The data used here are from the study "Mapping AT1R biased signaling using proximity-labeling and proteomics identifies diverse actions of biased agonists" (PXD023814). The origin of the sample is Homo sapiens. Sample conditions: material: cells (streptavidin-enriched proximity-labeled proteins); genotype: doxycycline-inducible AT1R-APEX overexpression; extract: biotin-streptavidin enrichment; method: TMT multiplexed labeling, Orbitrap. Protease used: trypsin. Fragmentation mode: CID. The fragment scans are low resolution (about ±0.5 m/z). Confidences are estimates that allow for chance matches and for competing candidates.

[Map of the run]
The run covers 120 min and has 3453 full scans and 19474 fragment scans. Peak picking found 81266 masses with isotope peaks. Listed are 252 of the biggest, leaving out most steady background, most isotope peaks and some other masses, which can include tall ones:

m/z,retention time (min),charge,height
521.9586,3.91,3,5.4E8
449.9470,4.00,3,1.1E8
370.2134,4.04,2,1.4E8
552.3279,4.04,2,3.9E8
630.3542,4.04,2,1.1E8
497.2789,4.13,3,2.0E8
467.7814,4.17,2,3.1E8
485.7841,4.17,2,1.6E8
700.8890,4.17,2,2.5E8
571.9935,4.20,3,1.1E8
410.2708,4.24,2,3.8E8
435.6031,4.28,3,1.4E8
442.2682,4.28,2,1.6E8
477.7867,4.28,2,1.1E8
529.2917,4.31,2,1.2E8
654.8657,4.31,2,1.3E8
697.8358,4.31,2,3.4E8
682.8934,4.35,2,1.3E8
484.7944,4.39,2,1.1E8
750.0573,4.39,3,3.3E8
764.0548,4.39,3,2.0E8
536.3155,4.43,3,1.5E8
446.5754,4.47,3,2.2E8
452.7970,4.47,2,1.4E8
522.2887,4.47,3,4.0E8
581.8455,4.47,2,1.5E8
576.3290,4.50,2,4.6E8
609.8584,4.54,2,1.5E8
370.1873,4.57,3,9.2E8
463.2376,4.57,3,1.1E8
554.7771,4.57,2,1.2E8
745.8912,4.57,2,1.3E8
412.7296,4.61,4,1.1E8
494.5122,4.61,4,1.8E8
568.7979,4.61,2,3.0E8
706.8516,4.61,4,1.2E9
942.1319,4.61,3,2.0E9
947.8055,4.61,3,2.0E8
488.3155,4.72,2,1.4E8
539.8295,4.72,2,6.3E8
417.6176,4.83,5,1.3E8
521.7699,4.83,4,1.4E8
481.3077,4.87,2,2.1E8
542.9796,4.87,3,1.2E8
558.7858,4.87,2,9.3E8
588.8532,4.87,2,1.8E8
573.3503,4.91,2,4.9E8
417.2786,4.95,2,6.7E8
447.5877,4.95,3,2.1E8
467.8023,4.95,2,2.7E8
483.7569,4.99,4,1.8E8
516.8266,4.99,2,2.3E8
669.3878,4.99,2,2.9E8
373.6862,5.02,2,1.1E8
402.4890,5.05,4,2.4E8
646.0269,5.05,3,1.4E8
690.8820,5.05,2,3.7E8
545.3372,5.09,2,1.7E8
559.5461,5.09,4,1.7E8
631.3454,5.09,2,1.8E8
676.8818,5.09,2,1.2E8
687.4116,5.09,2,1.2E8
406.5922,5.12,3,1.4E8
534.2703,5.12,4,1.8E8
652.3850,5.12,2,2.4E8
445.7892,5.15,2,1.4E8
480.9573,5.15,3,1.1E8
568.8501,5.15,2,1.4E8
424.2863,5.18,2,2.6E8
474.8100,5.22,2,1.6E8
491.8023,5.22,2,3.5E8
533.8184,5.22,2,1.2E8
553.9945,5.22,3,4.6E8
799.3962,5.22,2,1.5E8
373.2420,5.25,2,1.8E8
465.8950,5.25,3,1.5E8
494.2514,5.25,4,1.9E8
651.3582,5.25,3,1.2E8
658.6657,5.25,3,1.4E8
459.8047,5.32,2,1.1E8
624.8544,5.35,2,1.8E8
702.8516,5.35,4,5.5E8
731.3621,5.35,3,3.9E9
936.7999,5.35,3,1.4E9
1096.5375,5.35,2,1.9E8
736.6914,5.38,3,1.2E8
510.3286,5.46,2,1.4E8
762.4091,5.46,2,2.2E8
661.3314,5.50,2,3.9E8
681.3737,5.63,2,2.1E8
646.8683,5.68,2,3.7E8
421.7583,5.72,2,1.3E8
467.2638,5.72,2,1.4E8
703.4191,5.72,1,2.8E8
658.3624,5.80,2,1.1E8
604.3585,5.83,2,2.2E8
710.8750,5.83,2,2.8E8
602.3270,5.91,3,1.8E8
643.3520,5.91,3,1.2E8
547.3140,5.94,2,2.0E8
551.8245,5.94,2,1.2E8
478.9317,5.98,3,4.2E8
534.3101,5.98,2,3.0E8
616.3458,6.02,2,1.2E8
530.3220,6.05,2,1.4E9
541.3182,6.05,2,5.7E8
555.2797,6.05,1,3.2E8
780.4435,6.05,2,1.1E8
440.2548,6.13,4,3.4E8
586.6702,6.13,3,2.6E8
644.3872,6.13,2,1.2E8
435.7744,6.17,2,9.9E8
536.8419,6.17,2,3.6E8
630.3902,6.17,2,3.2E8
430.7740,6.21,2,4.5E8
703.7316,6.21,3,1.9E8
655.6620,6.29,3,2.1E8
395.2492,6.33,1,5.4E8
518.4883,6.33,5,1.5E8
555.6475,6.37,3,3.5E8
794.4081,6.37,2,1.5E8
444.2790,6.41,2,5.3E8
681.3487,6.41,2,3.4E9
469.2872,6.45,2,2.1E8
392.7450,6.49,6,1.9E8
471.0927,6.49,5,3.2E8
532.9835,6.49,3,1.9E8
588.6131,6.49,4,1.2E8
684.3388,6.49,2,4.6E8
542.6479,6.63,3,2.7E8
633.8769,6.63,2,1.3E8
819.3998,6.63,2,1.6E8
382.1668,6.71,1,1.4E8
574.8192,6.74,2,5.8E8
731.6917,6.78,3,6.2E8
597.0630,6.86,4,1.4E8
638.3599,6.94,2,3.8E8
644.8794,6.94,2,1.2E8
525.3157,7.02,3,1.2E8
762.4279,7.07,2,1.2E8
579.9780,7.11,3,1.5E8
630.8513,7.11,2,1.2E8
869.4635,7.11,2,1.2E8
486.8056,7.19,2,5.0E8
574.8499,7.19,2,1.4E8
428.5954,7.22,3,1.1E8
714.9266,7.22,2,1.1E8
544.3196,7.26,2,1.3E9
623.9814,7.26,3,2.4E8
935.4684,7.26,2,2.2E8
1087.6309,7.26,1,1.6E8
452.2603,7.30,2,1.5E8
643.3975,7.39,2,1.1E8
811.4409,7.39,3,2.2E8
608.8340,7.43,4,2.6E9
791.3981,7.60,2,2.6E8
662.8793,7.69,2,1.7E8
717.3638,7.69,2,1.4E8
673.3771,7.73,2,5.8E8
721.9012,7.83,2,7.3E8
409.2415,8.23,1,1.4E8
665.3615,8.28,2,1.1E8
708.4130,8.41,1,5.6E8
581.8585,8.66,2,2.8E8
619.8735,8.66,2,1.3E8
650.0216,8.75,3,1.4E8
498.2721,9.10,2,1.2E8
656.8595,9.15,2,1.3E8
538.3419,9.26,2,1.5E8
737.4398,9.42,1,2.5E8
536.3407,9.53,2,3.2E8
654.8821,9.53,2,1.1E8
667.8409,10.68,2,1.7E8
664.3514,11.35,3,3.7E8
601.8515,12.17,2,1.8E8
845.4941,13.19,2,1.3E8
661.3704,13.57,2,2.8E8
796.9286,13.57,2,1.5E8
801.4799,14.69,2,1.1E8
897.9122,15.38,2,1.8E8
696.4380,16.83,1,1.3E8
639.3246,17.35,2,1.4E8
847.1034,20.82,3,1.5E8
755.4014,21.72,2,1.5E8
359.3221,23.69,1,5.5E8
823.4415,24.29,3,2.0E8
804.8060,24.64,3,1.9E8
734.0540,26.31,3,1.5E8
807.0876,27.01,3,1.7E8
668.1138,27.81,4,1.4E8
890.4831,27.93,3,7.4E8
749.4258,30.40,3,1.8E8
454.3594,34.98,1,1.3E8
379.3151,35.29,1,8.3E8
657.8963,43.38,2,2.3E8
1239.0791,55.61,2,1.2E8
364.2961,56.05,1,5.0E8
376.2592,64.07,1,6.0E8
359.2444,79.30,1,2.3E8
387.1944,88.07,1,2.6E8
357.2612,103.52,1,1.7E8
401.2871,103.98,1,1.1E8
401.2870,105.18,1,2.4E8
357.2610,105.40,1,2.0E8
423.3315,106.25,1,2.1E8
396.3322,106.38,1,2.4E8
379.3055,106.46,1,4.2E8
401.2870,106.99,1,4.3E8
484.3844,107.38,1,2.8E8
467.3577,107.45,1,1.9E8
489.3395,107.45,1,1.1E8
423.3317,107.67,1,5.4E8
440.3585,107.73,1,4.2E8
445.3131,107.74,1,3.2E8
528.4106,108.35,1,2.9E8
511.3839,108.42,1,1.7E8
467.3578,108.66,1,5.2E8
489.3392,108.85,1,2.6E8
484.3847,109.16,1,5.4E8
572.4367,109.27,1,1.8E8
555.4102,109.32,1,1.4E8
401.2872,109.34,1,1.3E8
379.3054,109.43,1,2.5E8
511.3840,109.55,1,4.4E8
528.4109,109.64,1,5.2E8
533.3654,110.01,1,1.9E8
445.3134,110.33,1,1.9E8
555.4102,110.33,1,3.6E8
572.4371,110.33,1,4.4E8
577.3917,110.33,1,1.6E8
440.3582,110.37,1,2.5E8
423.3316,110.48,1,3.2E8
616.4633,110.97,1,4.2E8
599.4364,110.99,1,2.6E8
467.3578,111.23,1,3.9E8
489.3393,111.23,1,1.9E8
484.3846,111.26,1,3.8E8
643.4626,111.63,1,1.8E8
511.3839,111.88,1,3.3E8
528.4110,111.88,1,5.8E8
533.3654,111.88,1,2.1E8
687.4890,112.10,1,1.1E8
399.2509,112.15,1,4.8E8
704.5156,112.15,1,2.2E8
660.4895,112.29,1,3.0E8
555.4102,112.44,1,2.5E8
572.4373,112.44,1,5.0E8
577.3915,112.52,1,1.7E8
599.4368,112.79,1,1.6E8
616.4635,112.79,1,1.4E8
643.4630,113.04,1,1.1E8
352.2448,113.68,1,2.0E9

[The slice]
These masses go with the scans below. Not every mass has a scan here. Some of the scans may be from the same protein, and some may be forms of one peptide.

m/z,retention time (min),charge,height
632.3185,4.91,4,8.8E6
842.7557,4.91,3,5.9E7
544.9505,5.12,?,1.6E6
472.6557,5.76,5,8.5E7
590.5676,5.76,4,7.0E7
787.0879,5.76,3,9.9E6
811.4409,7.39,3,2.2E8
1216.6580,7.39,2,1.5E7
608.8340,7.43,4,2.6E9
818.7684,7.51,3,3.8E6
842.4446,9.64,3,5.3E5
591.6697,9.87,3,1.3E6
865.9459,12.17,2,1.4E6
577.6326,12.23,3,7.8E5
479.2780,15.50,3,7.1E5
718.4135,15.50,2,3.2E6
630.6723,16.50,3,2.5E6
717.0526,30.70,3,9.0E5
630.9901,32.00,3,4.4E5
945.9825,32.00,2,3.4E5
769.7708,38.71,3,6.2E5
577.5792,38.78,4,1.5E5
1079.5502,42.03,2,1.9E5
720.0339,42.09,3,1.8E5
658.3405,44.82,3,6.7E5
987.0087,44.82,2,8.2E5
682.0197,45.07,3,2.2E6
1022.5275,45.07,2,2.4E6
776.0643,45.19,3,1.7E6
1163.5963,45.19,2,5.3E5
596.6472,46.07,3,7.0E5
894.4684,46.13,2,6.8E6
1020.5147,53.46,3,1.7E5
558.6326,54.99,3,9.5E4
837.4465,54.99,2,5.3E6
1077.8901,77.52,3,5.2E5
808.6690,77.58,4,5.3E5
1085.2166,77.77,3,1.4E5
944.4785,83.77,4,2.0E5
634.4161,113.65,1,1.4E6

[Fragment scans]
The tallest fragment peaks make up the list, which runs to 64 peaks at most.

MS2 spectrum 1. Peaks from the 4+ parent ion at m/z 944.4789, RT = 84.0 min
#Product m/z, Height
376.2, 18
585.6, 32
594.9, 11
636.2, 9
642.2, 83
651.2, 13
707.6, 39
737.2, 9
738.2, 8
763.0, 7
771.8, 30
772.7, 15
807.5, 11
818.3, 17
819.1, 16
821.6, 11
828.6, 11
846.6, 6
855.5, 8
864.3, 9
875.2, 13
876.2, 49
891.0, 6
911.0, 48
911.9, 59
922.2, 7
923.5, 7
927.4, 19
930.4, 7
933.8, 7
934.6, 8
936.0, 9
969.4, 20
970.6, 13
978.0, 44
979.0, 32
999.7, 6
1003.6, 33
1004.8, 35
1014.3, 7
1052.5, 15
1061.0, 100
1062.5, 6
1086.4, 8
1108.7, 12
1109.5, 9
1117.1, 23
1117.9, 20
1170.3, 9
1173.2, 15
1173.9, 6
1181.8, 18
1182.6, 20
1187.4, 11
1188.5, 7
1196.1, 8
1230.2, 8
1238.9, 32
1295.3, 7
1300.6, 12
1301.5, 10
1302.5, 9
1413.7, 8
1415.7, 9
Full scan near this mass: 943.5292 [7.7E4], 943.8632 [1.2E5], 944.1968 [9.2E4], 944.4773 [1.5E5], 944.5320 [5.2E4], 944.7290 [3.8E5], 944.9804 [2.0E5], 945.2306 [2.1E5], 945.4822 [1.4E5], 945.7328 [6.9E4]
Peak identities:
911.0 → y15(2+)
1003.6 → y17(2+) +NA
1117.1 → y19(2+) +LN
1181.8 → y20(2+) +E
636.2 → b4
1086.4 → b8
1187.4 → b9 +T
1300.6 → b10 +L
1413.7 → b11 +L
828.6 → b13(2+) +EL
978.0 → b16(2+) +NNA
1415.7 → b24(2+)
1004.8 → b17-18(2+)
707.6 → y18(3+) or b11(2+)
1188.5 → b9 isotope
1301.5 → b10 isotope
Sequence: (tmt)-ATYATSDFTLLELNNAANPAFNLFWAGWDRR
Match probability: 90%

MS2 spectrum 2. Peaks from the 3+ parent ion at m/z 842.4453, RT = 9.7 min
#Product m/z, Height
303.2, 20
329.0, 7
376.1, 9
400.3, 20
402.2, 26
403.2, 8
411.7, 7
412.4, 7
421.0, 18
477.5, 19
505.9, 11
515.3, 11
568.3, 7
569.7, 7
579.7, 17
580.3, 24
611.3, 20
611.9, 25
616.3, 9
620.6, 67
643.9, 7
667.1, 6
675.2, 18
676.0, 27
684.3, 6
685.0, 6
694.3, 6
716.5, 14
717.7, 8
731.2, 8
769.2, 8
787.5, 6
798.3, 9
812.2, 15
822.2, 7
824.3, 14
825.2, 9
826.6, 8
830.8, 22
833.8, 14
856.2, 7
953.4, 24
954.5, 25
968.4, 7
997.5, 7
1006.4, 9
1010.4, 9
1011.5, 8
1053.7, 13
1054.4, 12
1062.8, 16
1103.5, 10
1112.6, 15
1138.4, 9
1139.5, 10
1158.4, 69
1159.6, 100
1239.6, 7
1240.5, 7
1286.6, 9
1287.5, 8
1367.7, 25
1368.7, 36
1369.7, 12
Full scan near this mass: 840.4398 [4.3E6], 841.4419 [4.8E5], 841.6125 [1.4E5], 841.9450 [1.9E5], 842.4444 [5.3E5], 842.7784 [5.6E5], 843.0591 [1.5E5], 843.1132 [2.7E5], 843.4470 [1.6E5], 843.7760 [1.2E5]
Peak identities:
303.2 → y2 +QR
402.2 → y3 +V
515.3 → y4 +L
616.3 → y5 +T
731.2 → y6 +D
1158.4 → y10
579.7 → y10(2+)
1286.6 → y11 +Q
643.9 → y11(2+)
694.3 → y12(2+) +T
329.0 → b1 +(tmt)-V
400.3 → b2 +A
568.3 → b4 +PA
953.4 → b8
1010.4 → b9 +G
505.9 → b9(2+)
1138.4 → b10 +Q
569.7 → b10(2+)
1239.6 → b11 +T
620.6 → b11(2+)
1367.7 → b12 +Q
684.3 → b12(2+)
833.8 → b15(2+) +PSD
611.3 → b11-18(2+)
403.2 → y3 isotope
1287.5 → y11 isotope
Sequence: (tmt)-VAPANSALGQTQPSDQDTLVQR
Match probability: 99%

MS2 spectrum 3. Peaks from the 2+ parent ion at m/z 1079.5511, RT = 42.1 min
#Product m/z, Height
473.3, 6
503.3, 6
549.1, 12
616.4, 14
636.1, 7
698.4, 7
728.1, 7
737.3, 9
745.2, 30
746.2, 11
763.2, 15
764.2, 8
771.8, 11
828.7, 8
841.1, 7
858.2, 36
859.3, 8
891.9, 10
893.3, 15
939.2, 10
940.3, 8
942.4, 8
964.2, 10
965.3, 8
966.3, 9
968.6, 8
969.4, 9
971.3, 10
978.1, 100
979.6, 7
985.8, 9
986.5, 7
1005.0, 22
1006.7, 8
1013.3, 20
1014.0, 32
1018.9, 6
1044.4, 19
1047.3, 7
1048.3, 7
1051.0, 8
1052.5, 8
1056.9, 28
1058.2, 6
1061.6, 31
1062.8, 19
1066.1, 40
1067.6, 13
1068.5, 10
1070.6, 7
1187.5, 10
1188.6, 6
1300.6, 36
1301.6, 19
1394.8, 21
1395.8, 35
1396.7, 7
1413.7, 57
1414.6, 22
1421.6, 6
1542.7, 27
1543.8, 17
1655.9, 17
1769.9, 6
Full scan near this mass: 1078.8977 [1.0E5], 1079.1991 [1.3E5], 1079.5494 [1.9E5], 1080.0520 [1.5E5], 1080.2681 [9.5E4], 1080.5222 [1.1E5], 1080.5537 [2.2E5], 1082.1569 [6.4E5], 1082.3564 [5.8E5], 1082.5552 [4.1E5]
Relative to scan 1, this peptide measures about 1616.80 Da lighter. Shared peaks include scan 1's b4, b9, b10 and b11.
Peak identities:
503.3 → y5
616.4 → y6 +L
745.2 → y7 +E
858.2 → y8 +L
971.3 → y9 +L
1421.6 → y13
636.1 → b4
737.3 → b5 +T
939.2 → b7 +SD
1187.5 → b9 +FT
1300.6 → b10 +L
1413.7 → b11 +L
1542.7 → b12 +E
1655.9 → b13 +L
1769.9 → b14 +N
728.1 → y7-17
1395.8 → b11-18
1070.6 → parent-18(2+)
746.2 → y7 isotope
859.3 → y8 isotope
1188.6 → b9 isotope
1301.6 → b10 isotope
1396.7 → b11-18 isotope
1414.6 → b11 isotope
1543.8 → b12 isotope
Sequence: (tmt)-ATYATSDFTLLELNNAAN
Match probability: 99%

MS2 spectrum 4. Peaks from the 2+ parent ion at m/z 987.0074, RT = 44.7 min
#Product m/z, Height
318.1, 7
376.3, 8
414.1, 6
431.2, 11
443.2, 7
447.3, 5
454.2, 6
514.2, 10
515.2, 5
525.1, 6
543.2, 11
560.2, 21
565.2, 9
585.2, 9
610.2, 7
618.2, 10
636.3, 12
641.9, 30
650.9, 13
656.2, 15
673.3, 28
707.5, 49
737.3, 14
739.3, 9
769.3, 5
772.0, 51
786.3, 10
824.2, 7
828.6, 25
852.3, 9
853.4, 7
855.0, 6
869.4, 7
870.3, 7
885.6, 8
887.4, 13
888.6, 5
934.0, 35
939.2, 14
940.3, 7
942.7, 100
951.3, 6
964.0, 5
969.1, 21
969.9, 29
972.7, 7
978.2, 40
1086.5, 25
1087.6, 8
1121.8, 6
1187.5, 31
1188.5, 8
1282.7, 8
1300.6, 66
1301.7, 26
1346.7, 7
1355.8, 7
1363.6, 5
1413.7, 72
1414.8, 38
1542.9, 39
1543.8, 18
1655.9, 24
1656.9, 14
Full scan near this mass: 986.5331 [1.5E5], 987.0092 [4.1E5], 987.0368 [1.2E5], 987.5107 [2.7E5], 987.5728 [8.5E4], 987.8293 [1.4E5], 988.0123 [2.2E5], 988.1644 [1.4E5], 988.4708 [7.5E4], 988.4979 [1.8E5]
Against scan 3, the neutral mass is about 185.09 Da lighter. The peaks in common include scan 3's b4, b5, b7, b9, b10, b11, b12 and b13. Moved by the same mass: that scan's y5 to 318.1 (y3 here), y6 to 431.2 (y4 here), y7 to 560.2 (y5 here), y8 to 673.3 (y6 here), y9 to 786.3 (y7 here).
Peak identities:
318.1 → y3 +NNA
431.2 → y4 +L
560.2 → y5 +E
673.3 → y6 +L
786.3 → y7 +L
887.4 → y8 +T
565.2 → b3 +(tmt)-ATY
636.3 → b4 +A
737.3 → b5 +T
939.2 → b7 +SD
1086.5 → b8 +F
1187.5 → b9 +T
1300.6 → b10 +L
1413.7 → b11 +L
1542.9 → b12 +E
1655.9 → b13 +L
414.1 → y4-17
543.2 → y5-17
656.2 → y6-17
769.3 → y7-17
869.4 → y8-18
870.3 → y8-17
618.2 → b4-18
1282.7 → b10-18
978.2 → parent-18(2+)
888.6 → y8 isotope
940.3 → b7 isotope
1087.6 → b8 isotope
1188.5 → b9 isotope
1301.7 → b10 isotope
1414.8 → b11 isotope
1543.8 → b12 isotope
1656.9 → b13 isotope
Sequence: (tmt)-ATYATSDFTLLELNNA
Match probability: 99%

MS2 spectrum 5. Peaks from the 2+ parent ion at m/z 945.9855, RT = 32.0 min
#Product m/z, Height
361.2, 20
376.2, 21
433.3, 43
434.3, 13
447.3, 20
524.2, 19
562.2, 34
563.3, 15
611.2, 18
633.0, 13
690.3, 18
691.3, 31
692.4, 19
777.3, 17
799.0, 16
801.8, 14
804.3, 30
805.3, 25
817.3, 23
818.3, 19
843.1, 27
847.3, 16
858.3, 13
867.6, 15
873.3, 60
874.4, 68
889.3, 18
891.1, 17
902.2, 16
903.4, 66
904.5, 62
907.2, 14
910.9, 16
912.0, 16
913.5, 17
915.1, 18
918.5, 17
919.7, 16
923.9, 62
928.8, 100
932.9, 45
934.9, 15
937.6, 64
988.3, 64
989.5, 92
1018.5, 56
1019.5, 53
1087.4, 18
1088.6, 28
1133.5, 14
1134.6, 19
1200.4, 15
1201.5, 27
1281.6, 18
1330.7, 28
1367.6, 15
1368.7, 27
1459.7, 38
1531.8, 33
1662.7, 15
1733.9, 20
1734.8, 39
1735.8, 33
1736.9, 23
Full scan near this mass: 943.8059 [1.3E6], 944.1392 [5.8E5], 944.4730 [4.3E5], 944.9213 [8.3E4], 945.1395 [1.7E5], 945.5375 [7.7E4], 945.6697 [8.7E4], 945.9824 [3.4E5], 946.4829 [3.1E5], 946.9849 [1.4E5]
Peak identities:
376.2 → y1 +K(tmt)
433.3 → y2 +G
562.2 → y3 +E
691.3 → y4 +E
804.3 → y5 +L
903.4 → y6 +V
1018.5 → y7 +D
1133.5 → y8 +D
1367.6 → y10 +SF
361.2 → b1 +(tmt)-M
524.2 → b2 +Y
611.2 → b3 +S
873.3 → b5 +FD
988.3 → b6 +D
1087.4 → b7 +V
1200.4 → b8 +L
434.3 → y2 isotope
563.3 → y3 isotope
Sequence: (tmt)-MYSFDDVLEEGK(tmt)
Match probability: 99%

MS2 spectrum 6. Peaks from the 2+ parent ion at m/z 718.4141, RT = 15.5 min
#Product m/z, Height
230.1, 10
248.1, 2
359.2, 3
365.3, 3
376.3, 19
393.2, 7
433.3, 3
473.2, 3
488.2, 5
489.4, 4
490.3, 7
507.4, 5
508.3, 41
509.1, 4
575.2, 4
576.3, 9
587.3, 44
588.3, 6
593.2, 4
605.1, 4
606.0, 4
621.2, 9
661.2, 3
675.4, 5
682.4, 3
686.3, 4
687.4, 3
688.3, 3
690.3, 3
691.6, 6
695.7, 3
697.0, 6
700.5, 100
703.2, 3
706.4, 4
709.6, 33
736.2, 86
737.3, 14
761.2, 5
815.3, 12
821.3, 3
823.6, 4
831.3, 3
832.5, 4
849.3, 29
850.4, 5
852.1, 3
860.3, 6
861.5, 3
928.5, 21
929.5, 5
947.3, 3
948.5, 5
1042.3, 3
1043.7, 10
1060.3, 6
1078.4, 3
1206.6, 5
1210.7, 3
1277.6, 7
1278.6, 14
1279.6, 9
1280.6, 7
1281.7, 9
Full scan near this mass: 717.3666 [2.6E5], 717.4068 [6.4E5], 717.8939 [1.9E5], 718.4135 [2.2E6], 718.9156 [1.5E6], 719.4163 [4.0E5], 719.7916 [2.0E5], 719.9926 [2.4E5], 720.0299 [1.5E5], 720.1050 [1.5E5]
Peak identities:
376.3 → y1 +K(tmt)
587.3 → y3 +PN
700.5 → y4 +L
815.3 → y5 +D
928.5 → y6 +I
1043.7 → y7 +D
393.2 → b1 +(tmt)-Y
508.3 → b2 +D
621.2 → b3 +I
736.2 → b4 +D
849.3 → b5 +L
359.2 → y1-17
473.2 → y2-17
682.4 → y4-18
831.3 → b5-18
365.3 → a1
593.2 → a3
709.6 → parent-18(2+)
509.1 → b2 isotope
588.3 → y3 isotope
737.3 → b4 isotope
850.4 → b5 isotope
929.5 → y6 isotope
Sequence: (tmt)-YDIDLPNK(tmt)
Match probability: 99%

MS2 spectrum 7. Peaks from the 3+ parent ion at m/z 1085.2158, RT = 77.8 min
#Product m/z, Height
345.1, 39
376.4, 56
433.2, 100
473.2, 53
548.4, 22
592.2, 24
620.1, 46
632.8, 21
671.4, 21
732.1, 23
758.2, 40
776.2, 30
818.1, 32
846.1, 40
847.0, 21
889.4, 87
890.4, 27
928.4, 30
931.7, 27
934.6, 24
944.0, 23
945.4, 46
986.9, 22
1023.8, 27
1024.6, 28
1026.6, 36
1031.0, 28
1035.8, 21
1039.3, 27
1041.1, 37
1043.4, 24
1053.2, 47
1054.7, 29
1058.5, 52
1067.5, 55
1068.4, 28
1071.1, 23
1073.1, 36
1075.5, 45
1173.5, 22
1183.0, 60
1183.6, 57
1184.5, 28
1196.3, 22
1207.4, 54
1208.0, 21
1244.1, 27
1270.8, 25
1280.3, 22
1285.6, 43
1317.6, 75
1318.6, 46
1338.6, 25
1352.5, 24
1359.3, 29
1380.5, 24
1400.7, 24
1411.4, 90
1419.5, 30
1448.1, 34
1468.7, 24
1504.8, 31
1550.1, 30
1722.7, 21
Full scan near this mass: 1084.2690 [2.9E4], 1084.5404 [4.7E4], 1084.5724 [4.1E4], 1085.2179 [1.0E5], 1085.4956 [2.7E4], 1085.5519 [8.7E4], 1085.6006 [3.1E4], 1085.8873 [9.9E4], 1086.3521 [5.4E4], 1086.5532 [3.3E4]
Peak identities:
376.4 → y1 +K(tmt)
433.2 → y2 +G
548.4 → y3 +D
776.2 → y5 +EV
889.4 → y6 +I
1026.6 → y7 +D(na)
1196.3 → y9 +VA
1023.8 → y16(2+)
1317.6 → y21(2+)
345.1 → b1 +(tmt)-D
473.2 → b2 +Q
620.1 → b3 +F
846.1 → b5 +PE
945.4 → b6 +V
1207.4 → b8 +YV
1504.8 → b11 +PTV
1183.0 → b18(2+)
1411.4 → b22(2+)
592.2 → a3
847.0 → b5 isotope
890.4 → y6 isotope
Sequence: (tmt)-DQFPEVYVPTVFENYVADIEVDGK(tmt) plus a sodium ion in place of a proton (+21.982 Da), site not determined
Match probability: 90%

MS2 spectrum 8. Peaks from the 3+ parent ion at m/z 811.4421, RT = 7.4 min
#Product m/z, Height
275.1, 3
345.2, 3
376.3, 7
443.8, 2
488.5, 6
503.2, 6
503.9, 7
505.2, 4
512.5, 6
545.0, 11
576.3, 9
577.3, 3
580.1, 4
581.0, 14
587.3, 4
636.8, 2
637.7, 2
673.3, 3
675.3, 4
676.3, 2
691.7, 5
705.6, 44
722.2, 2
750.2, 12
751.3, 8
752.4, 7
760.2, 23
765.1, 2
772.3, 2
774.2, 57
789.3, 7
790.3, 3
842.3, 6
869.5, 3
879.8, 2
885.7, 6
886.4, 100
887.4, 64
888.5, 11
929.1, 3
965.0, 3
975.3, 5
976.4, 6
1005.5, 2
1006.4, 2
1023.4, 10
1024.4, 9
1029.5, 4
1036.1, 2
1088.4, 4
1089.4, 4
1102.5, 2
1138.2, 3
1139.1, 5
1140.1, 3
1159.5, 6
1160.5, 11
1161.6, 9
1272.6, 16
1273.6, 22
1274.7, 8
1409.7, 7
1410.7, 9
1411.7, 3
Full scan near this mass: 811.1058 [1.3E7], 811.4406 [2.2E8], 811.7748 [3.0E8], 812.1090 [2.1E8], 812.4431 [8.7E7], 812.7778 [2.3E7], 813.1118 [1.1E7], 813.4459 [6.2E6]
Peak identities:
376.3 → y1 +K(tmt)
576.3 → y3 +AE
675.3 → y4 +V
789.3 → y5 +N
886.4 → y6 +P
1023.4 → y7 +H
1160.5 → y8 +H
1273.6 → y9 +I
345.2 → b1 +(tmt)-D
587.3 → b3 +QN
750.2 → b4 +Y
975.3 → b7 +PGA
1088.4 → b8 +I
1159.5 → b9 +A
1272.6 → b10 +I
636.8 → b10(2+)
1409.7 → b11 +H
705.6 → b11(2+)
774.2 → b12(2+) +H
772.3 → y5-17
869.5 → y6-17
1005.5 → y7-18
722.2 → a4
577.3 → y3 isotope
676.3 → y4 isotope
790.3 → y5 isotope
887.4 → y6 isotope
1161.6 → y8 isotope
1274.7 → y9 isotope
Sequence: (tmt)-DQNYPGAIAIHHPNVAEK(tmt)
Match probability: 99%

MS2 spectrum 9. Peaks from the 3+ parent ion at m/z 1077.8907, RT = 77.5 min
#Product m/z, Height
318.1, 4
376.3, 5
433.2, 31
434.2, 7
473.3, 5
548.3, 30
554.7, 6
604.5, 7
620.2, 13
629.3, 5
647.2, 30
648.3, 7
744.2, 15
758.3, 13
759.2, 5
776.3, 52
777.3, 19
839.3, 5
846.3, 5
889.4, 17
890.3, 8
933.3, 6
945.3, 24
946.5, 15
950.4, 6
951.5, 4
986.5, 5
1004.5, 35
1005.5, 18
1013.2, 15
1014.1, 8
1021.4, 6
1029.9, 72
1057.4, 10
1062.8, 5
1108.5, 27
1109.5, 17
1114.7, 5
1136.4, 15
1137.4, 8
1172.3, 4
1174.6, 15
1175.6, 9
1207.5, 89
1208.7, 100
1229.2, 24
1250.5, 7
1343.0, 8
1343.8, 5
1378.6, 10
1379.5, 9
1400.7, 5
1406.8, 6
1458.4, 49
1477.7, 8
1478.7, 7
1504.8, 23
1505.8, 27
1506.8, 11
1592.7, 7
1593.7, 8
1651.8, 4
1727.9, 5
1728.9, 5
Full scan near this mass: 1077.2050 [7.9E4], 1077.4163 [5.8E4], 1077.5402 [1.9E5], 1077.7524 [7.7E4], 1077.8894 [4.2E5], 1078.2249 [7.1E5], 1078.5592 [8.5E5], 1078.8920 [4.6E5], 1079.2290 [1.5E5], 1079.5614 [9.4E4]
Relative to scan 7, this peptide measures about 21.98 Da lighter. The peaks in common include that scan's b6, b8, b11, y1, y2, y3, y5 and y6. Moved by the same mass, divided by the ion's charge: scan 7's y7 to 1004.5, y9 to 1174.6, y16(2+) to 1013.2.
Peak identities:
376.3 → y1 +K(tmt)
433.2 → y2 +G
548.3 → y3 +D
647.2 → y4 +V
776.3 → y5 +E
889.4 → y6 +I
1004.5 → y7 +D
1174.6 → y9 +VA
1727.9 → y13
1013.2 → y16(2+) +PTV
620.2 → b3 +(tmt)-DQF
846.3 → b5 +PE
945.3 → b6 +V
1108.5 → b7 +Y
554.7 → b7(2+)
1207.5 → b8 +V
1504.8 → b11 +PTV
1651.8 → b12 +F
1029.9 → b15(2+) +ENY
1114.7 → b17(2+) +VA
1343.0 → b21(2+)
629.3 → y4-18
758.3 → y5-18
986.5 → y7-18
1057.4 → y8-18
434.2 → y2 isotope
648.3 → y4 isotope
759.2 → y5-18 isotope
777.3 → y5 isotope
890.3 → y6 isotope
946.5 → b6 isotope
1005.5 → y7 isotope
1109.5 → b7 isotope
1175.6 → y9 isotope
1728.9 → y13 isotope
Sequence: (tmt)-DQFPEVYVPTVFENYVADIEVDGK(tmt)
Match probability: 99%

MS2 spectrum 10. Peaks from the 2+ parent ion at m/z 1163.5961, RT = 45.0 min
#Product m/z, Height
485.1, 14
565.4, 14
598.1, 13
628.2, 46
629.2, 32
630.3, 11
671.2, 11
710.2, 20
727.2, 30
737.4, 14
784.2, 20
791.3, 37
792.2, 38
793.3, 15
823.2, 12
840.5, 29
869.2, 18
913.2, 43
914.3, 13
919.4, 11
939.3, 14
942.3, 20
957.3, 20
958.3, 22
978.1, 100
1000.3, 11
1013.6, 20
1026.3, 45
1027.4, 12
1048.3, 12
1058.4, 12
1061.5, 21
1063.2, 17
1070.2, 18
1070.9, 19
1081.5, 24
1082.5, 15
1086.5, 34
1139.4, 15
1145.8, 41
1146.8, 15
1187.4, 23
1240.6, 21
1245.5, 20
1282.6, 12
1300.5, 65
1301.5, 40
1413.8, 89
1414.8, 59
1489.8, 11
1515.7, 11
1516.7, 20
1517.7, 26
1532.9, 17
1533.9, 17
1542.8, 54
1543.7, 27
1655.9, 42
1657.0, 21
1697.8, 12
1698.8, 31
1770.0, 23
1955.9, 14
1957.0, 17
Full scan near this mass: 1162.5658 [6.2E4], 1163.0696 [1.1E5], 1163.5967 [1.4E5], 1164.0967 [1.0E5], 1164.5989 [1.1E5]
Relative to scan 3, the neutral mass is about 168.09 Da heavier. Shared peaks include scan 3's b5, b7, b9, b10, b11, b12, b13 and b14. Shifted by that mass: that scan's y5 to 671.2 (y7 here), y6 to 784.2 (y8 here), y7 to 913.2 (y9 here), y8 to 1026.3 (y10 here), y9 to 1139.4 (y11 here).
Peak identities:
671.2 → y7
784.2 → y8 +L
913.2 → y9 +E
1026.3 → y10 +L
1139.4 → y11 +L
1240.6 → y12 +T
565.4 → b3 +(tmt)-ATY
737.4 → b5 +AT
939.3 → b7 +SD
1086.5 → b8 +F
1187.4 → b9 +T
1300.5 → b10 +L
1413.8 → b11 +L
1542.8 → b12 +E
1655.9 → b13 +L
1770.0 → b14 +N
1282.6 → b10-18
1058.4 → a8
914.3 → y9 isotope
1027.4 → y10 isotope
1301.5 → b10 isotope
1414.8 → b11 isotope
1543.7 → b12 isotope
1657.0 → b13 isotope
Sequence: (tmt)-ATYATSDFTLLELNNAANPA
Match probability: 99%

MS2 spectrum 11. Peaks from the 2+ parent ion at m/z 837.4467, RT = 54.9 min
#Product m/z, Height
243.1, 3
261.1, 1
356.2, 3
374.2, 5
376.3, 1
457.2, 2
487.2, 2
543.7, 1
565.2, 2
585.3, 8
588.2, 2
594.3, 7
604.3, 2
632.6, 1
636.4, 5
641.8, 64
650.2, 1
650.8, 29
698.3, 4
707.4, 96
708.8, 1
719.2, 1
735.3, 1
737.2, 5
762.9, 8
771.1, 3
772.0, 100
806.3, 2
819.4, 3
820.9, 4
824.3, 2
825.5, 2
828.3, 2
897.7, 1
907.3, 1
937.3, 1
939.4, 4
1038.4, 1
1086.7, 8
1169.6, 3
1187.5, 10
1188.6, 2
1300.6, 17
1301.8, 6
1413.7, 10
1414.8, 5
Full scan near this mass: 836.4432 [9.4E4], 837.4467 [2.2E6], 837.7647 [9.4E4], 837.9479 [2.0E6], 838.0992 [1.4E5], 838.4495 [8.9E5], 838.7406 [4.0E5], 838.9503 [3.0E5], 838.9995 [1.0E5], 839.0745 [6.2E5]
Relative to scan 4, the neutral mass is about 299.12 Da lighter. Shared peaks include that scan's b3, b4, b5, b7, b8, b9, b10 and b11. Moved by the same mass: that scan's y5 to 261.1 (y2 here), y7 to 487.2 (y4 here), y8 to 588.2 (y5 here).
Peak identities:
261.1 → y2 +EL
487.2 → y4 +LL
588.2 → y5 +T
565.2 → b3 +(tmt)-ATY
636.4 → b4 +A
737.2 → b5 +T
824.3 → b6 +S
939.4 → b7 +D
1086.7 → b8 +F
1187.5 → b9 +T
1300.6 → b10 +L
1413.7 → b11 +L
243.1 → y2-18
356.2 → y3-18
806.3 → b6-18
1169.6 → b9-18
1188.6 → b9 isotope
1301.8 → b10 isotope
1414.8 → b11 isotope
Sequence: (tmt)-ATYATSDFTLLEL
Match probability: 99%

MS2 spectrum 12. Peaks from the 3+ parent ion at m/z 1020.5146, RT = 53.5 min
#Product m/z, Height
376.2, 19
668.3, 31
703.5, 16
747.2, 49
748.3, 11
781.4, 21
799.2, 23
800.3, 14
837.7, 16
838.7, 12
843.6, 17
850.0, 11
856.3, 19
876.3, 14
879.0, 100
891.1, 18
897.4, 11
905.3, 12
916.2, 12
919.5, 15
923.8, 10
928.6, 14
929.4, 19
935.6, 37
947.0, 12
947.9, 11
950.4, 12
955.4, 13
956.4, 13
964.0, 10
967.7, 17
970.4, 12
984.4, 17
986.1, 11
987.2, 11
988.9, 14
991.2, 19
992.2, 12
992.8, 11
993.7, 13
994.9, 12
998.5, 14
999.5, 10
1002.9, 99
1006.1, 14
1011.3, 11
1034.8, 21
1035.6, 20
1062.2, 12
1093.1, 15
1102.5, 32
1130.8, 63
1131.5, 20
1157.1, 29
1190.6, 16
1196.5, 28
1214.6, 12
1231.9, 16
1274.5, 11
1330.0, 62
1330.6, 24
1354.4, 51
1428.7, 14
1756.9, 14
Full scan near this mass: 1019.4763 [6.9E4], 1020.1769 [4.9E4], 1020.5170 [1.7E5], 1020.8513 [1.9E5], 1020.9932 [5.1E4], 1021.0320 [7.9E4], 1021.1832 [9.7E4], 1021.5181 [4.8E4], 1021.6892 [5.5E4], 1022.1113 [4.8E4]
Peak identities:
747.2 → y7
876.3 → y8 +E
991.2 → y9 +D
1062.2 → y10 +A
1190.6 → y11 +Q
1214.6 → b9
1428.7 → b11 +DV
1756.9 → b14 +TNI
879.0 → b14(2+)
935.6 → b15(2+) +I
1034.8 → b17(2+) +QA
1157.1 → b19(2+) +DE
1354.4 → b23-18(2+)
1196.5 → b9-18 or b20-18(2+)
748.3 → y7 isotope
992.2 → y9 isotope
Sequence: (tmt)-MIQTPDADLDVTNIIQADEPTTLTTN
Match probability: 90%

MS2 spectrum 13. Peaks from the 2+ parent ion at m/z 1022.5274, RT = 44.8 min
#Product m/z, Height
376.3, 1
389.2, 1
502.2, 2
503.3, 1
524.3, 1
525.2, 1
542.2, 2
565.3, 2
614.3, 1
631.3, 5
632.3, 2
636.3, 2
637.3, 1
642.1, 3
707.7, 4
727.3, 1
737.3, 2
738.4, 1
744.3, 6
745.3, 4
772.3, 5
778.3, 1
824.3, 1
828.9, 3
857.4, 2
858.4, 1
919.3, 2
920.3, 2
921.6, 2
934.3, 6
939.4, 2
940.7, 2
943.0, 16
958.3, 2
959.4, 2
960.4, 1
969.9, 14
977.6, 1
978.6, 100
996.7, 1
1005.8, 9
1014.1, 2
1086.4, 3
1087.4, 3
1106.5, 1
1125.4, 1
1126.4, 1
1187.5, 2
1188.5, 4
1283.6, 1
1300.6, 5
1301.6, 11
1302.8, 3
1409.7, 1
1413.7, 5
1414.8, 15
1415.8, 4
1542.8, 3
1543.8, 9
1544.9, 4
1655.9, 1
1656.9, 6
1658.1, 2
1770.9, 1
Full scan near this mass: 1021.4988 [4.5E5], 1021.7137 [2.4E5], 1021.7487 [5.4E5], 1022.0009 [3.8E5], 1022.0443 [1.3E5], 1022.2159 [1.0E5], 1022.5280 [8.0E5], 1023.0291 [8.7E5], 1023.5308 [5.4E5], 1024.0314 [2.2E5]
Against scan 4, this peptide measures about 71.04 Da heavier. Recurring here: scan 4's b8, b9, b10, b11 and b12. Moved by the same mass: scan 4's y3 to 389.2 (y4 here), y4 to 502.2 (y5 here), y5 to 631.3 (y6 here), y6 to 744.3 (y7 here).
Peak identities:
389.2 → y4
502.2 → y5 +L
631.3 → y6 +E
744.3 → y7 +L
1086.4 → b8
1187.5 → b9 +T
1300.6 → b10 +L
1413.7 → b11 +L
1542.8 → b12 +E
1087.4 → y10-18
632.3 → y6 isotope
Sequence: (tmt)-ATYATSDFTLLELNNAA
Match probability: 90%

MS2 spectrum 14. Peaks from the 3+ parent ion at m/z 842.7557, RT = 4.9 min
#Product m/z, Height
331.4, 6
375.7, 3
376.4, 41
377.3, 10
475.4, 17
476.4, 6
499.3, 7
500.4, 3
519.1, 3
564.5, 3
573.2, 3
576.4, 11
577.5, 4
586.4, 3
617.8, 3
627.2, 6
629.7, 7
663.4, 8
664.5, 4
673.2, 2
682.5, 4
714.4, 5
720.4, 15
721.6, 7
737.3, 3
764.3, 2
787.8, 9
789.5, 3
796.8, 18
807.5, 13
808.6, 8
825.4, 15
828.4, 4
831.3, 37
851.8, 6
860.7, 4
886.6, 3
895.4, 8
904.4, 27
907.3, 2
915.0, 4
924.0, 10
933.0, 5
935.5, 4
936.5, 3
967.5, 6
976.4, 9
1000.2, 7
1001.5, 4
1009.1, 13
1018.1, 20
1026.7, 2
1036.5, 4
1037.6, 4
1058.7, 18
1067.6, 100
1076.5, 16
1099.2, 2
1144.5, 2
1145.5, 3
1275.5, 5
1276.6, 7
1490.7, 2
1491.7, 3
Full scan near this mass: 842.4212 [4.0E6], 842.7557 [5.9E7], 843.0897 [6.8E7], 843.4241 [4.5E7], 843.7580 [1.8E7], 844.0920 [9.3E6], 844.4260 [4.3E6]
Peak identities:
376.4 → y1 +K(tmt)
475.4 → y2 +V
576.4 → y3 +T
663.4 → y4 +S
720.4 → y5 +G
807.5 → y6 +S
935.5 → y7 +Q
1036.5 → y8 +T
331.4 → b1 +(tmt)-T
499.3 → b3 +PA
586.4 → b4 +S
714.4 → b6 +GA
828.4 → b7 +N
1144.5 → b11
1275.5 → b12 +M
1490.7 → b14 +SQ
796.8 → b15(2+) +T
904.4 → b17(2+) +QS
976.4 → b19(2+) +GS
789.5 → y6-18
787.8 → b15-18(2+) or b15-17(2+)
377.3 → y1 isotope
476.4 → y2 isotope
500.4 → b3 isotope
577.5 → y3 isotope
664.5 → y4 isotope
808.6 → y6 isotope
936.5 → y7 isotope
Sequence: (tmt)-TPASGANGDGSMSQTQSGSTVK(tmt)
Match probability: 99%

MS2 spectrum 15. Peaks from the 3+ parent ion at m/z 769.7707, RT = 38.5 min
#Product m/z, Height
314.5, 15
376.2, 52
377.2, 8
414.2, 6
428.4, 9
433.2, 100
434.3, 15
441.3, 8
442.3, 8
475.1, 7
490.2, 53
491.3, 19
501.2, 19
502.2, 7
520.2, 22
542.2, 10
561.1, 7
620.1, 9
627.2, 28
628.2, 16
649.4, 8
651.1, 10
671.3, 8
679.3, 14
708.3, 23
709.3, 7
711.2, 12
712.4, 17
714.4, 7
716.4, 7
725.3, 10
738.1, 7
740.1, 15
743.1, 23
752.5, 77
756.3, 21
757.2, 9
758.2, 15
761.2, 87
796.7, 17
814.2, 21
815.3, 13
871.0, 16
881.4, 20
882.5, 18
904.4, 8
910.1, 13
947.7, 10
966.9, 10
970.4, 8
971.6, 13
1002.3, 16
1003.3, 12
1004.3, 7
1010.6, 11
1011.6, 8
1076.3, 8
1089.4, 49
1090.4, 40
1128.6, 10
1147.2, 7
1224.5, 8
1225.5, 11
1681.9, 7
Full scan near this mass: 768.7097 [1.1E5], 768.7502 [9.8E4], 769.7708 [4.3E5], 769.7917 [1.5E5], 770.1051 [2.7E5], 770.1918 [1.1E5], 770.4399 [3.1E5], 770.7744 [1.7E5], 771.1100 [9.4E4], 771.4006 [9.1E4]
Peak identities:
376.2 → y1 +K(tmt)
433.2 → y2 +G
490.2 → y3 +G
627.2 → y4 +H
756.3 → y5 +E
428.4 → y6(2+) +V
970.4 → y7 +D
542.2 → y8(2+) +I
649.4 → y10(2+) +VD
904.4 → y15(2+)
947.7 → y16(2+) +S
414.2 → b2 +(tmt)-AL
501.2 → b3 +S
711.2 → b5 +PL
881.4 → b7 +GI
441.3 → b7(2+)
1010.6 → b8 +E
1224.5 → b10 +VD
966.9 → b17(2+)
377.2 → y1 isotope
434.3 → y2 isotope
491.3 → y3 isotope
502.2 → b3 isotope
757.2 → y5 isotope
1011.6 → b8 isotope
Sequence: (tmt)-ALSPLGIEVDIDVEHGGK(tmt)
Match probability: 99%

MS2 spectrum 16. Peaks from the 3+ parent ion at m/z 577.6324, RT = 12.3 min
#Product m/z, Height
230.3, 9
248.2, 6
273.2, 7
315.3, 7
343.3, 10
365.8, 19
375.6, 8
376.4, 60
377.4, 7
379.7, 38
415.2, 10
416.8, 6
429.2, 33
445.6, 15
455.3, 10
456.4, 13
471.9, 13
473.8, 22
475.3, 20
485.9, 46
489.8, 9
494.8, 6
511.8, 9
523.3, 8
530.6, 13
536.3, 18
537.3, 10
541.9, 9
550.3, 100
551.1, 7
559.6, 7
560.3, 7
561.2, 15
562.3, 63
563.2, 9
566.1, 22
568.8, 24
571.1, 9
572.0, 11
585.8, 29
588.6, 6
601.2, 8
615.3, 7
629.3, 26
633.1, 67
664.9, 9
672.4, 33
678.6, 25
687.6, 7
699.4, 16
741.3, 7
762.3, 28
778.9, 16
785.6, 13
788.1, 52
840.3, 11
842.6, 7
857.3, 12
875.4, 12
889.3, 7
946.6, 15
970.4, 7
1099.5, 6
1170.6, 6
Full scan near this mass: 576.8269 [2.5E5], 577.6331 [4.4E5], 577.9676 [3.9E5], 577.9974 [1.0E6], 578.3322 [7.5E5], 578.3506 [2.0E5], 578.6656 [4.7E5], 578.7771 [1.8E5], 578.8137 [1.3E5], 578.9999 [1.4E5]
Peak identities:
571.1 → y4
416.8 → y7(2+) +GGF
889.3 → y8 +G
445.6 → y8(2+)
946.6 → y9 +G
473.8 → y9(2+)
530.6 → y10(2+) +L
566.1 → y11(2+) +A
601.2 → b3 +(tmt)-EEI
672.4 → b4 +A
785.6 → b5 +L
842.6 → b6 +G
778.9 → b13(2+)
Sequence: (tmt)-EEIALGGGGFC(cam)VHR
Match probability: 98%

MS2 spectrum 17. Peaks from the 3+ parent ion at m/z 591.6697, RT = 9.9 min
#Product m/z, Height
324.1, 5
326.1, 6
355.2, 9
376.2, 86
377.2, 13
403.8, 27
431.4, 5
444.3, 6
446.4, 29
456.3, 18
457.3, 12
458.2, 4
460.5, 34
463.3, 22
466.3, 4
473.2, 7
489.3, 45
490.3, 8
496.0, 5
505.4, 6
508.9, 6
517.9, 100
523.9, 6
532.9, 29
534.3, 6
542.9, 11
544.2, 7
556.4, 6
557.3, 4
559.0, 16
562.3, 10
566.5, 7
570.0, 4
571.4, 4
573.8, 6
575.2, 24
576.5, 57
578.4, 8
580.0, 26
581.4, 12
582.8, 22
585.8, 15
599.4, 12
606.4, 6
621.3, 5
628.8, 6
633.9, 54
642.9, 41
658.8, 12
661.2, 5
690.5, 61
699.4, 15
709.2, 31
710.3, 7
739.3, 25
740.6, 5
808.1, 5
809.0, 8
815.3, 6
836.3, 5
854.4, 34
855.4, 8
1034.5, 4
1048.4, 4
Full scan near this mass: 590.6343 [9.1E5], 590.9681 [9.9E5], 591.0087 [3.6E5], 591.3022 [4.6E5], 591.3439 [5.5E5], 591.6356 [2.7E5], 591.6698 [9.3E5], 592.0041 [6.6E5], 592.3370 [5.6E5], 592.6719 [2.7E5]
Peak identities:
376.2 → y1 +K(tmt)
489.3 → y2 +L
576.5 → y3 +S
739.3 → y4 +Y
854.4 → y5 +D
532.9 → y7(2+) +PI
466.3 → b2 +(tmt)-HV
581.4 → b3 +D
709.2 → b4 +Q
355.2 → b4(2+)
403.8 → b5(2+) +P
460.5 → b6(2+) +I
1034.5 → b7 +D
517.9 → b7(2+)
599.4 → b8(2+) +Y
642.9 → b9(2+) +S
699.4 → b10(2+) +L
633.9 → b9-18(2+)
690.5 → b10-18(2+)
585.8 → parent-18(3+)
377.2 → y1 isotope
490.3 → y2 isotope
710.3 → b4 isotope
855.4 → y5 isotope
Sequence: (tmt)-HVDQPIDYSLK(tmt)
Match probability: 99%

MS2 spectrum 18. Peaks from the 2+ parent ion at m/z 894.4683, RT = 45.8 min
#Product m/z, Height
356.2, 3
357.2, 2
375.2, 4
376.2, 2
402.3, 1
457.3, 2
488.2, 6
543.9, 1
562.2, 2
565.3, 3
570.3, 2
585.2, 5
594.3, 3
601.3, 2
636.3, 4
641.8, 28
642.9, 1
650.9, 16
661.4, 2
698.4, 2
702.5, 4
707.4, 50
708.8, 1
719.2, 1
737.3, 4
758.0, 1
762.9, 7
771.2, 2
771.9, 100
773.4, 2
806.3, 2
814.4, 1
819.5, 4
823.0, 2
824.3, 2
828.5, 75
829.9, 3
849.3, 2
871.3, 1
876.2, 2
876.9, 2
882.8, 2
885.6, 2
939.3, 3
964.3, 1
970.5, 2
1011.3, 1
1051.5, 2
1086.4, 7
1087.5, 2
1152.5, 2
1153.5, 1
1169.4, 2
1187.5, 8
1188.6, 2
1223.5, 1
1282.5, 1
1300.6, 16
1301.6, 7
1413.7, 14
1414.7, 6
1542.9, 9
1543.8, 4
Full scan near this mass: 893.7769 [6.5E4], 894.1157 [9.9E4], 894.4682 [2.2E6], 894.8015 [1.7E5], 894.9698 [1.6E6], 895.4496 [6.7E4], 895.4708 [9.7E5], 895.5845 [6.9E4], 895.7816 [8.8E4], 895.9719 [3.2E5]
Against scan 11, this peptide measures about 114.04 Da heavier. Shared peaks include that scan's b3, b4, b5, b6, b8, b9, b10 and b11. Shifted by that mass: scan 11's y2 to 375.2 (y3 here), y4 to 601.3 (y5 here), y5 to 702.5 (y6 here).
Peak identities:
375.2 → y3 +ELN
488.2 → y4 +L
601.3 → y5 +L
702.5 → y6 +T
1051.5 → y9 +SDF
565.3 → b3 +(tmt)-ATY
636.3 → b4 +A
737.3 → b5 +T
824.3 → b6 +S
1086.4 → b8 +DF
1187.5 → b9 +T
1300.6 → b10 +L
1413.7 → b11 +L
1542.9 → b12 +E
806.3 → b6-18
1087.5 → b8 isotope
1188.6 → b9 isotope
1301.6 → b10 isotope
1414.7 → b11 isotope
1543.8 → b12 isotope
Sequence: (tmt)-ATYATSDFTLLELN
Match probability: 99%

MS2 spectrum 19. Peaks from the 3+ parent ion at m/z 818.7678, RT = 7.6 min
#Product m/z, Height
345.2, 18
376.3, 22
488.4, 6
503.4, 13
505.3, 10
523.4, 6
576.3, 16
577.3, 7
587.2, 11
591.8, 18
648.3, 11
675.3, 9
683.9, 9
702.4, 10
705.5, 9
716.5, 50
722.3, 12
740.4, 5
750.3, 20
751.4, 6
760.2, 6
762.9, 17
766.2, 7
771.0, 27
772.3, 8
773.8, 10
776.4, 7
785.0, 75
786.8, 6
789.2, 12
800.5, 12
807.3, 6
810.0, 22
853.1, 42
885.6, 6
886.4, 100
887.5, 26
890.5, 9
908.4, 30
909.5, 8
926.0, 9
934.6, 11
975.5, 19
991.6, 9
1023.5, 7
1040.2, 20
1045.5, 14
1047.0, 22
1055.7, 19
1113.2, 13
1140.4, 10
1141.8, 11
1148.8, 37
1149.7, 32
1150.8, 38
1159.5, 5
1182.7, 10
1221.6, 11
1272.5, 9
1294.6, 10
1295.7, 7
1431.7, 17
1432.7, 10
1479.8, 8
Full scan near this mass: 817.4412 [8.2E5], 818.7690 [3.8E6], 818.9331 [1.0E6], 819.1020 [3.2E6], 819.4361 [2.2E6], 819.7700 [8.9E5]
Peak identities: none made
Sequence: no confident match

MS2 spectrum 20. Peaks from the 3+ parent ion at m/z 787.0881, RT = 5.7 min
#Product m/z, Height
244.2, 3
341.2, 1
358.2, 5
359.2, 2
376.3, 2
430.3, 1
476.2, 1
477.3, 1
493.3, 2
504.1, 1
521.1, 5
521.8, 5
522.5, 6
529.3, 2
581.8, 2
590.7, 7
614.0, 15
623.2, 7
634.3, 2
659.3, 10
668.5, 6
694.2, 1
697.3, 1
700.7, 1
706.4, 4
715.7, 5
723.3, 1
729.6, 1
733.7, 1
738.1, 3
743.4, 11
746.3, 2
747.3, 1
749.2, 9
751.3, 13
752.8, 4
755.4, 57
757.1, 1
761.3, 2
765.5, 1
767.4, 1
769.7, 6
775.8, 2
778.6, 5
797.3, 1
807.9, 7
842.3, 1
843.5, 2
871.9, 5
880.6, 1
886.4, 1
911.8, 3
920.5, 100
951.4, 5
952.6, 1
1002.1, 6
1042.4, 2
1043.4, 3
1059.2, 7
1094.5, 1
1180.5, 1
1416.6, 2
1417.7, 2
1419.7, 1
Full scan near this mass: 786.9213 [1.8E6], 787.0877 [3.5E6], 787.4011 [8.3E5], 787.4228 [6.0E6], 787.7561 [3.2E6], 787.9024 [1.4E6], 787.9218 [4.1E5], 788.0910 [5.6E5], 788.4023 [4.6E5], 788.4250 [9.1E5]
Peak identities:
521.8 → y7(2+)
715.7 → y10(2+) +IHH
751.3 → y11(2+) +A
920.5 → y15(2+)
614.0 → y15(3+)
749.2 → y18(3+) +QNY
244.2 → b2 +DQ
358.2 → b3 +N
521.1 → b4 +Y
1043.4 → b10
493.3 → a4
659.3 → b12(2+) or y9(2+)
359.2 → b3 isotope
Sequence: DQNYPGAIAIHHPNVAEK(tmt)R
Match probability: 99%

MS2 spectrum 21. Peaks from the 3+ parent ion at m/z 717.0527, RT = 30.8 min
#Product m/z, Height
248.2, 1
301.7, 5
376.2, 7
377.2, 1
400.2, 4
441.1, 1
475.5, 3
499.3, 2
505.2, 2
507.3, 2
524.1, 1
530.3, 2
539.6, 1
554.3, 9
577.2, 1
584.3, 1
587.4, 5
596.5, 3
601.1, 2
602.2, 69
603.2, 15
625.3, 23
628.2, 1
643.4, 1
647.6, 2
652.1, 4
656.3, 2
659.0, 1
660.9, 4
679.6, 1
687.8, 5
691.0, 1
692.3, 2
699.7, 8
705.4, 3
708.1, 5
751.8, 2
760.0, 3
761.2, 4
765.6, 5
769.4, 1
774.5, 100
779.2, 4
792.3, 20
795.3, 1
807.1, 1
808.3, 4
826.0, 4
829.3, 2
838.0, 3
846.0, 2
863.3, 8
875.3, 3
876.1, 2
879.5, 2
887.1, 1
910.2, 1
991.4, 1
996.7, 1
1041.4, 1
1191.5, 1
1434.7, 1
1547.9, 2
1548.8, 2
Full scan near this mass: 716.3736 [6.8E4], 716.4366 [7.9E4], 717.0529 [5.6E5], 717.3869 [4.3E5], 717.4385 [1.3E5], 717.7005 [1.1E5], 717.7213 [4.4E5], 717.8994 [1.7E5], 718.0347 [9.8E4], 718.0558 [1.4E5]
Peak identities:
376.2 → y1 +K(tmt)
602.2 → y3 +PE
301.7 → y3(2+)
829.3 → y5 +NI
692.3 → b4
779.2 → b5 +S
991.4 → b7 +PD
1191.5 → b9 +SL
596.5 → b9(2+)
660.9 → b10(2+) +E
1547.9 → b12 +NI
774.5 → b12(2+)
761.2 → b5-18
587.4 → b9-18(2+)
603.2 → y3 isotope
1548.8 → b12 isotope
Sequence: (tmt)-FSIDSPDSLENIPEK(tmt)
Match probability: 99%

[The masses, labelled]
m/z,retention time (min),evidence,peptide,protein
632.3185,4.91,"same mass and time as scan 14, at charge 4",(tmt)-TPASGANGDGSMSQTQSGSTVK(tmt),"Protease 1 (P15636) of Achromobacter lyticus, a contaminant"
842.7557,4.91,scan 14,(tmt)-TPASGANGDGSMSQTQSGSTVK(tmt),"Protease 1 (P15636) of Achromobacter lyticus, a contaminant"
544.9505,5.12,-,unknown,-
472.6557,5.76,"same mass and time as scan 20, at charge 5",DQNYPGAIAIHHPNVAEK(tmt)R,"Protease 1 (P15636) of Achromobacter lyticus, a contaminant"
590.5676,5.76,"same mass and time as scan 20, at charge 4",DQNYPGAIAIHHPNVAEK(tmt)R,"Protease 1 (P15636) of Achromobacter lyticus, a contaminant"
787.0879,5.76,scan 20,DQNYPGAIAIHHPNVAEK(tmt)R,"Protease 1 (P15636) of Achromobacter lyticus, a contaminant"
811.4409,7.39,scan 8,(tmt)-DQNYPGAIAIHHPNVAEK(tmt),"Protease 1 (P15636) of Achromobacter lyticus, a contaminant"
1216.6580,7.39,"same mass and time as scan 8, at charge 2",(tmt)-DQNYPGAIAIHHPNVAEK(tmt),"Protease 1 (P15636) of Achromobacter lyticus, a contaminant"
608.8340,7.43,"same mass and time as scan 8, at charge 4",(tmt)-DQNYPGAIAIHHPNVAEK(tmt),"Protease 1 (P15636) of Achromobacter lyticus, a contaminant"
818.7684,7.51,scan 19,unknown,-
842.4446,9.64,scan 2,(tmt)-VAPANSALGQTQPSDQDTLVQR,PDLIM5
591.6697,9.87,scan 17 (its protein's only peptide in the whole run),(tmt)-HVDQPIDYSLK(tmt),APC (rests on one peptide)
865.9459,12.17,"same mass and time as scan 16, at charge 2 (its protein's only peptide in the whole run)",(tmt)-EEIALGGGGFC(cam)VHR,KHNYN (rests on one peptide)
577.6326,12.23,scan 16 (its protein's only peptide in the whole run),(tmt)-EEIALGGGGFC(cam)VHR,KHNYN (rests on one peptide)
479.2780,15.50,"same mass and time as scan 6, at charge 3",(tmt)-YDIDLPNK(tmt),ATOX1
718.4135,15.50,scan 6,(tmt)-YDIDLPNK(tmt),ATOX1
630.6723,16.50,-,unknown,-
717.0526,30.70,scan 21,(tmt)-FSIDSPDSLENIPEK(tmt),RHOA (or a close relative)
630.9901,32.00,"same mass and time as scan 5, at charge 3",(tmt)-MYSFDDVLEEGK(tmt),LMO7
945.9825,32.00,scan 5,(tmt)-MYSFDDVLEEGK(tmt),LMO7
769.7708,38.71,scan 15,(tmt)-ALSPLGIEVDIDVEHGGK(tmt),SQSTM1
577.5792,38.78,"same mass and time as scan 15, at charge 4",(tmt)-ALSPLGIEVDIDVEHGGK(tmt),SQSTM1
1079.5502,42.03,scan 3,(tmt)-ATYATSDFTLLELNNAAN,"Protease 1 (P15636) of Achromobacter lyticus, a contaminant"
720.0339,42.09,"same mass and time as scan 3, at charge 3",(tmt)-ATYATSDFTLLELNNAAN,"Protease 1 (P15636) of Achromobacter lyticus, a contaminant"
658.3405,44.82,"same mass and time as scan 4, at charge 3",(tmt)-ATYATSDFTLLELNNA,"Protease 1 (P15636) of Achromobacter lyticus, a contaminant"
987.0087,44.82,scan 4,(tmt)-ATYATSDFTLLELNNA,"Protease 1 (P15636) of Achromobacter lyticus, a contaminant"
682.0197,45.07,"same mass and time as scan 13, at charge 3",(tmt)-ATYATSDFTLLELNNAA,"Protease 1 (P15636) of Achromobacter lyticus, a contaminant"
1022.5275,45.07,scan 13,(tmt)-ATYATSDFTLLELNNAA,"Protease 1 (P15636) of Achromobacter lyticus, a contaminant"
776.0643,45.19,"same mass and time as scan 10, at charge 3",(tmt)-ATYATSDFTLLELNNAANPA,"Protease 1 (P15636) of Achromobacter lyticus, a contaminant"
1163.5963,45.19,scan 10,(tmt)-ATYATSDFTLLELNNAANPA,"Protease 1 (P15636) of Achromobacter lyticus, a contaminant"
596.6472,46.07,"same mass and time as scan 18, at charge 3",(tmt)-ATYATSDFTLLELN,"Protease 1 (P15636) of Achromobacter lyticus, a contaminant"
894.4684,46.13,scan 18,(tmt)-ATYATSDFTLLELN,"Protease 1 (P15636) of Achromobacter lyticus, a contaminant"
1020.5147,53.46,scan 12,(tmt)-MIQTPDADLDVTNIIQADEPTTLTTN,AIMP2
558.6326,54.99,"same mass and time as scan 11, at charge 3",(tmt)-ATYATSDFTLLEL,"Protease 1 (P15636) of Achromobacter lyticus, a contaminant"
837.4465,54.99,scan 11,(tmt)-ATYATSDFTLLEL,"Protease 1 (P15636) of Achromobacter lyticus, a contaminant"
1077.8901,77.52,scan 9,(tmt)-DQFPEVYVPTVFENYVADIEVDGK(tmt),RHOA
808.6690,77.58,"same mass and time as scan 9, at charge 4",(tmt)-DQFPEVYVPTVFENYVADIEVDGK(tmt),RHOA
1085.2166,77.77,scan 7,(tmt)-DQFPEVYVPTVFENYVADIEVDGK(tmt) with a sodium ion in place of a proton (+21.982 Da) (unlocalised),RHOA
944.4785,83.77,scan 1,(tmt)-ATYATSDFTLLELNNAANPAFNLFWAGWDRR,"Protease 1 (P15636) of Achromobacter lyticus, a contaminant"
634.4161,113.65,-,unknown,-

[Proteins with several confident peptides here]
- Scans 1, 3, 4, 8, 10, 11, 13, 14, 18 and 20: 10 peptides of Protease 1 (P15636, Achromobacter lyticus), a common contaminant. These scans cover residues 290-361 of its 653 residues.
- Scans 7, 9 and 21: 2 peptides of Transforming protein RhoA (RHOA, P61586). These scans cover residues 28-51 and 84-98 of its 193 residues. 1 of the peptides could also come from a close relative.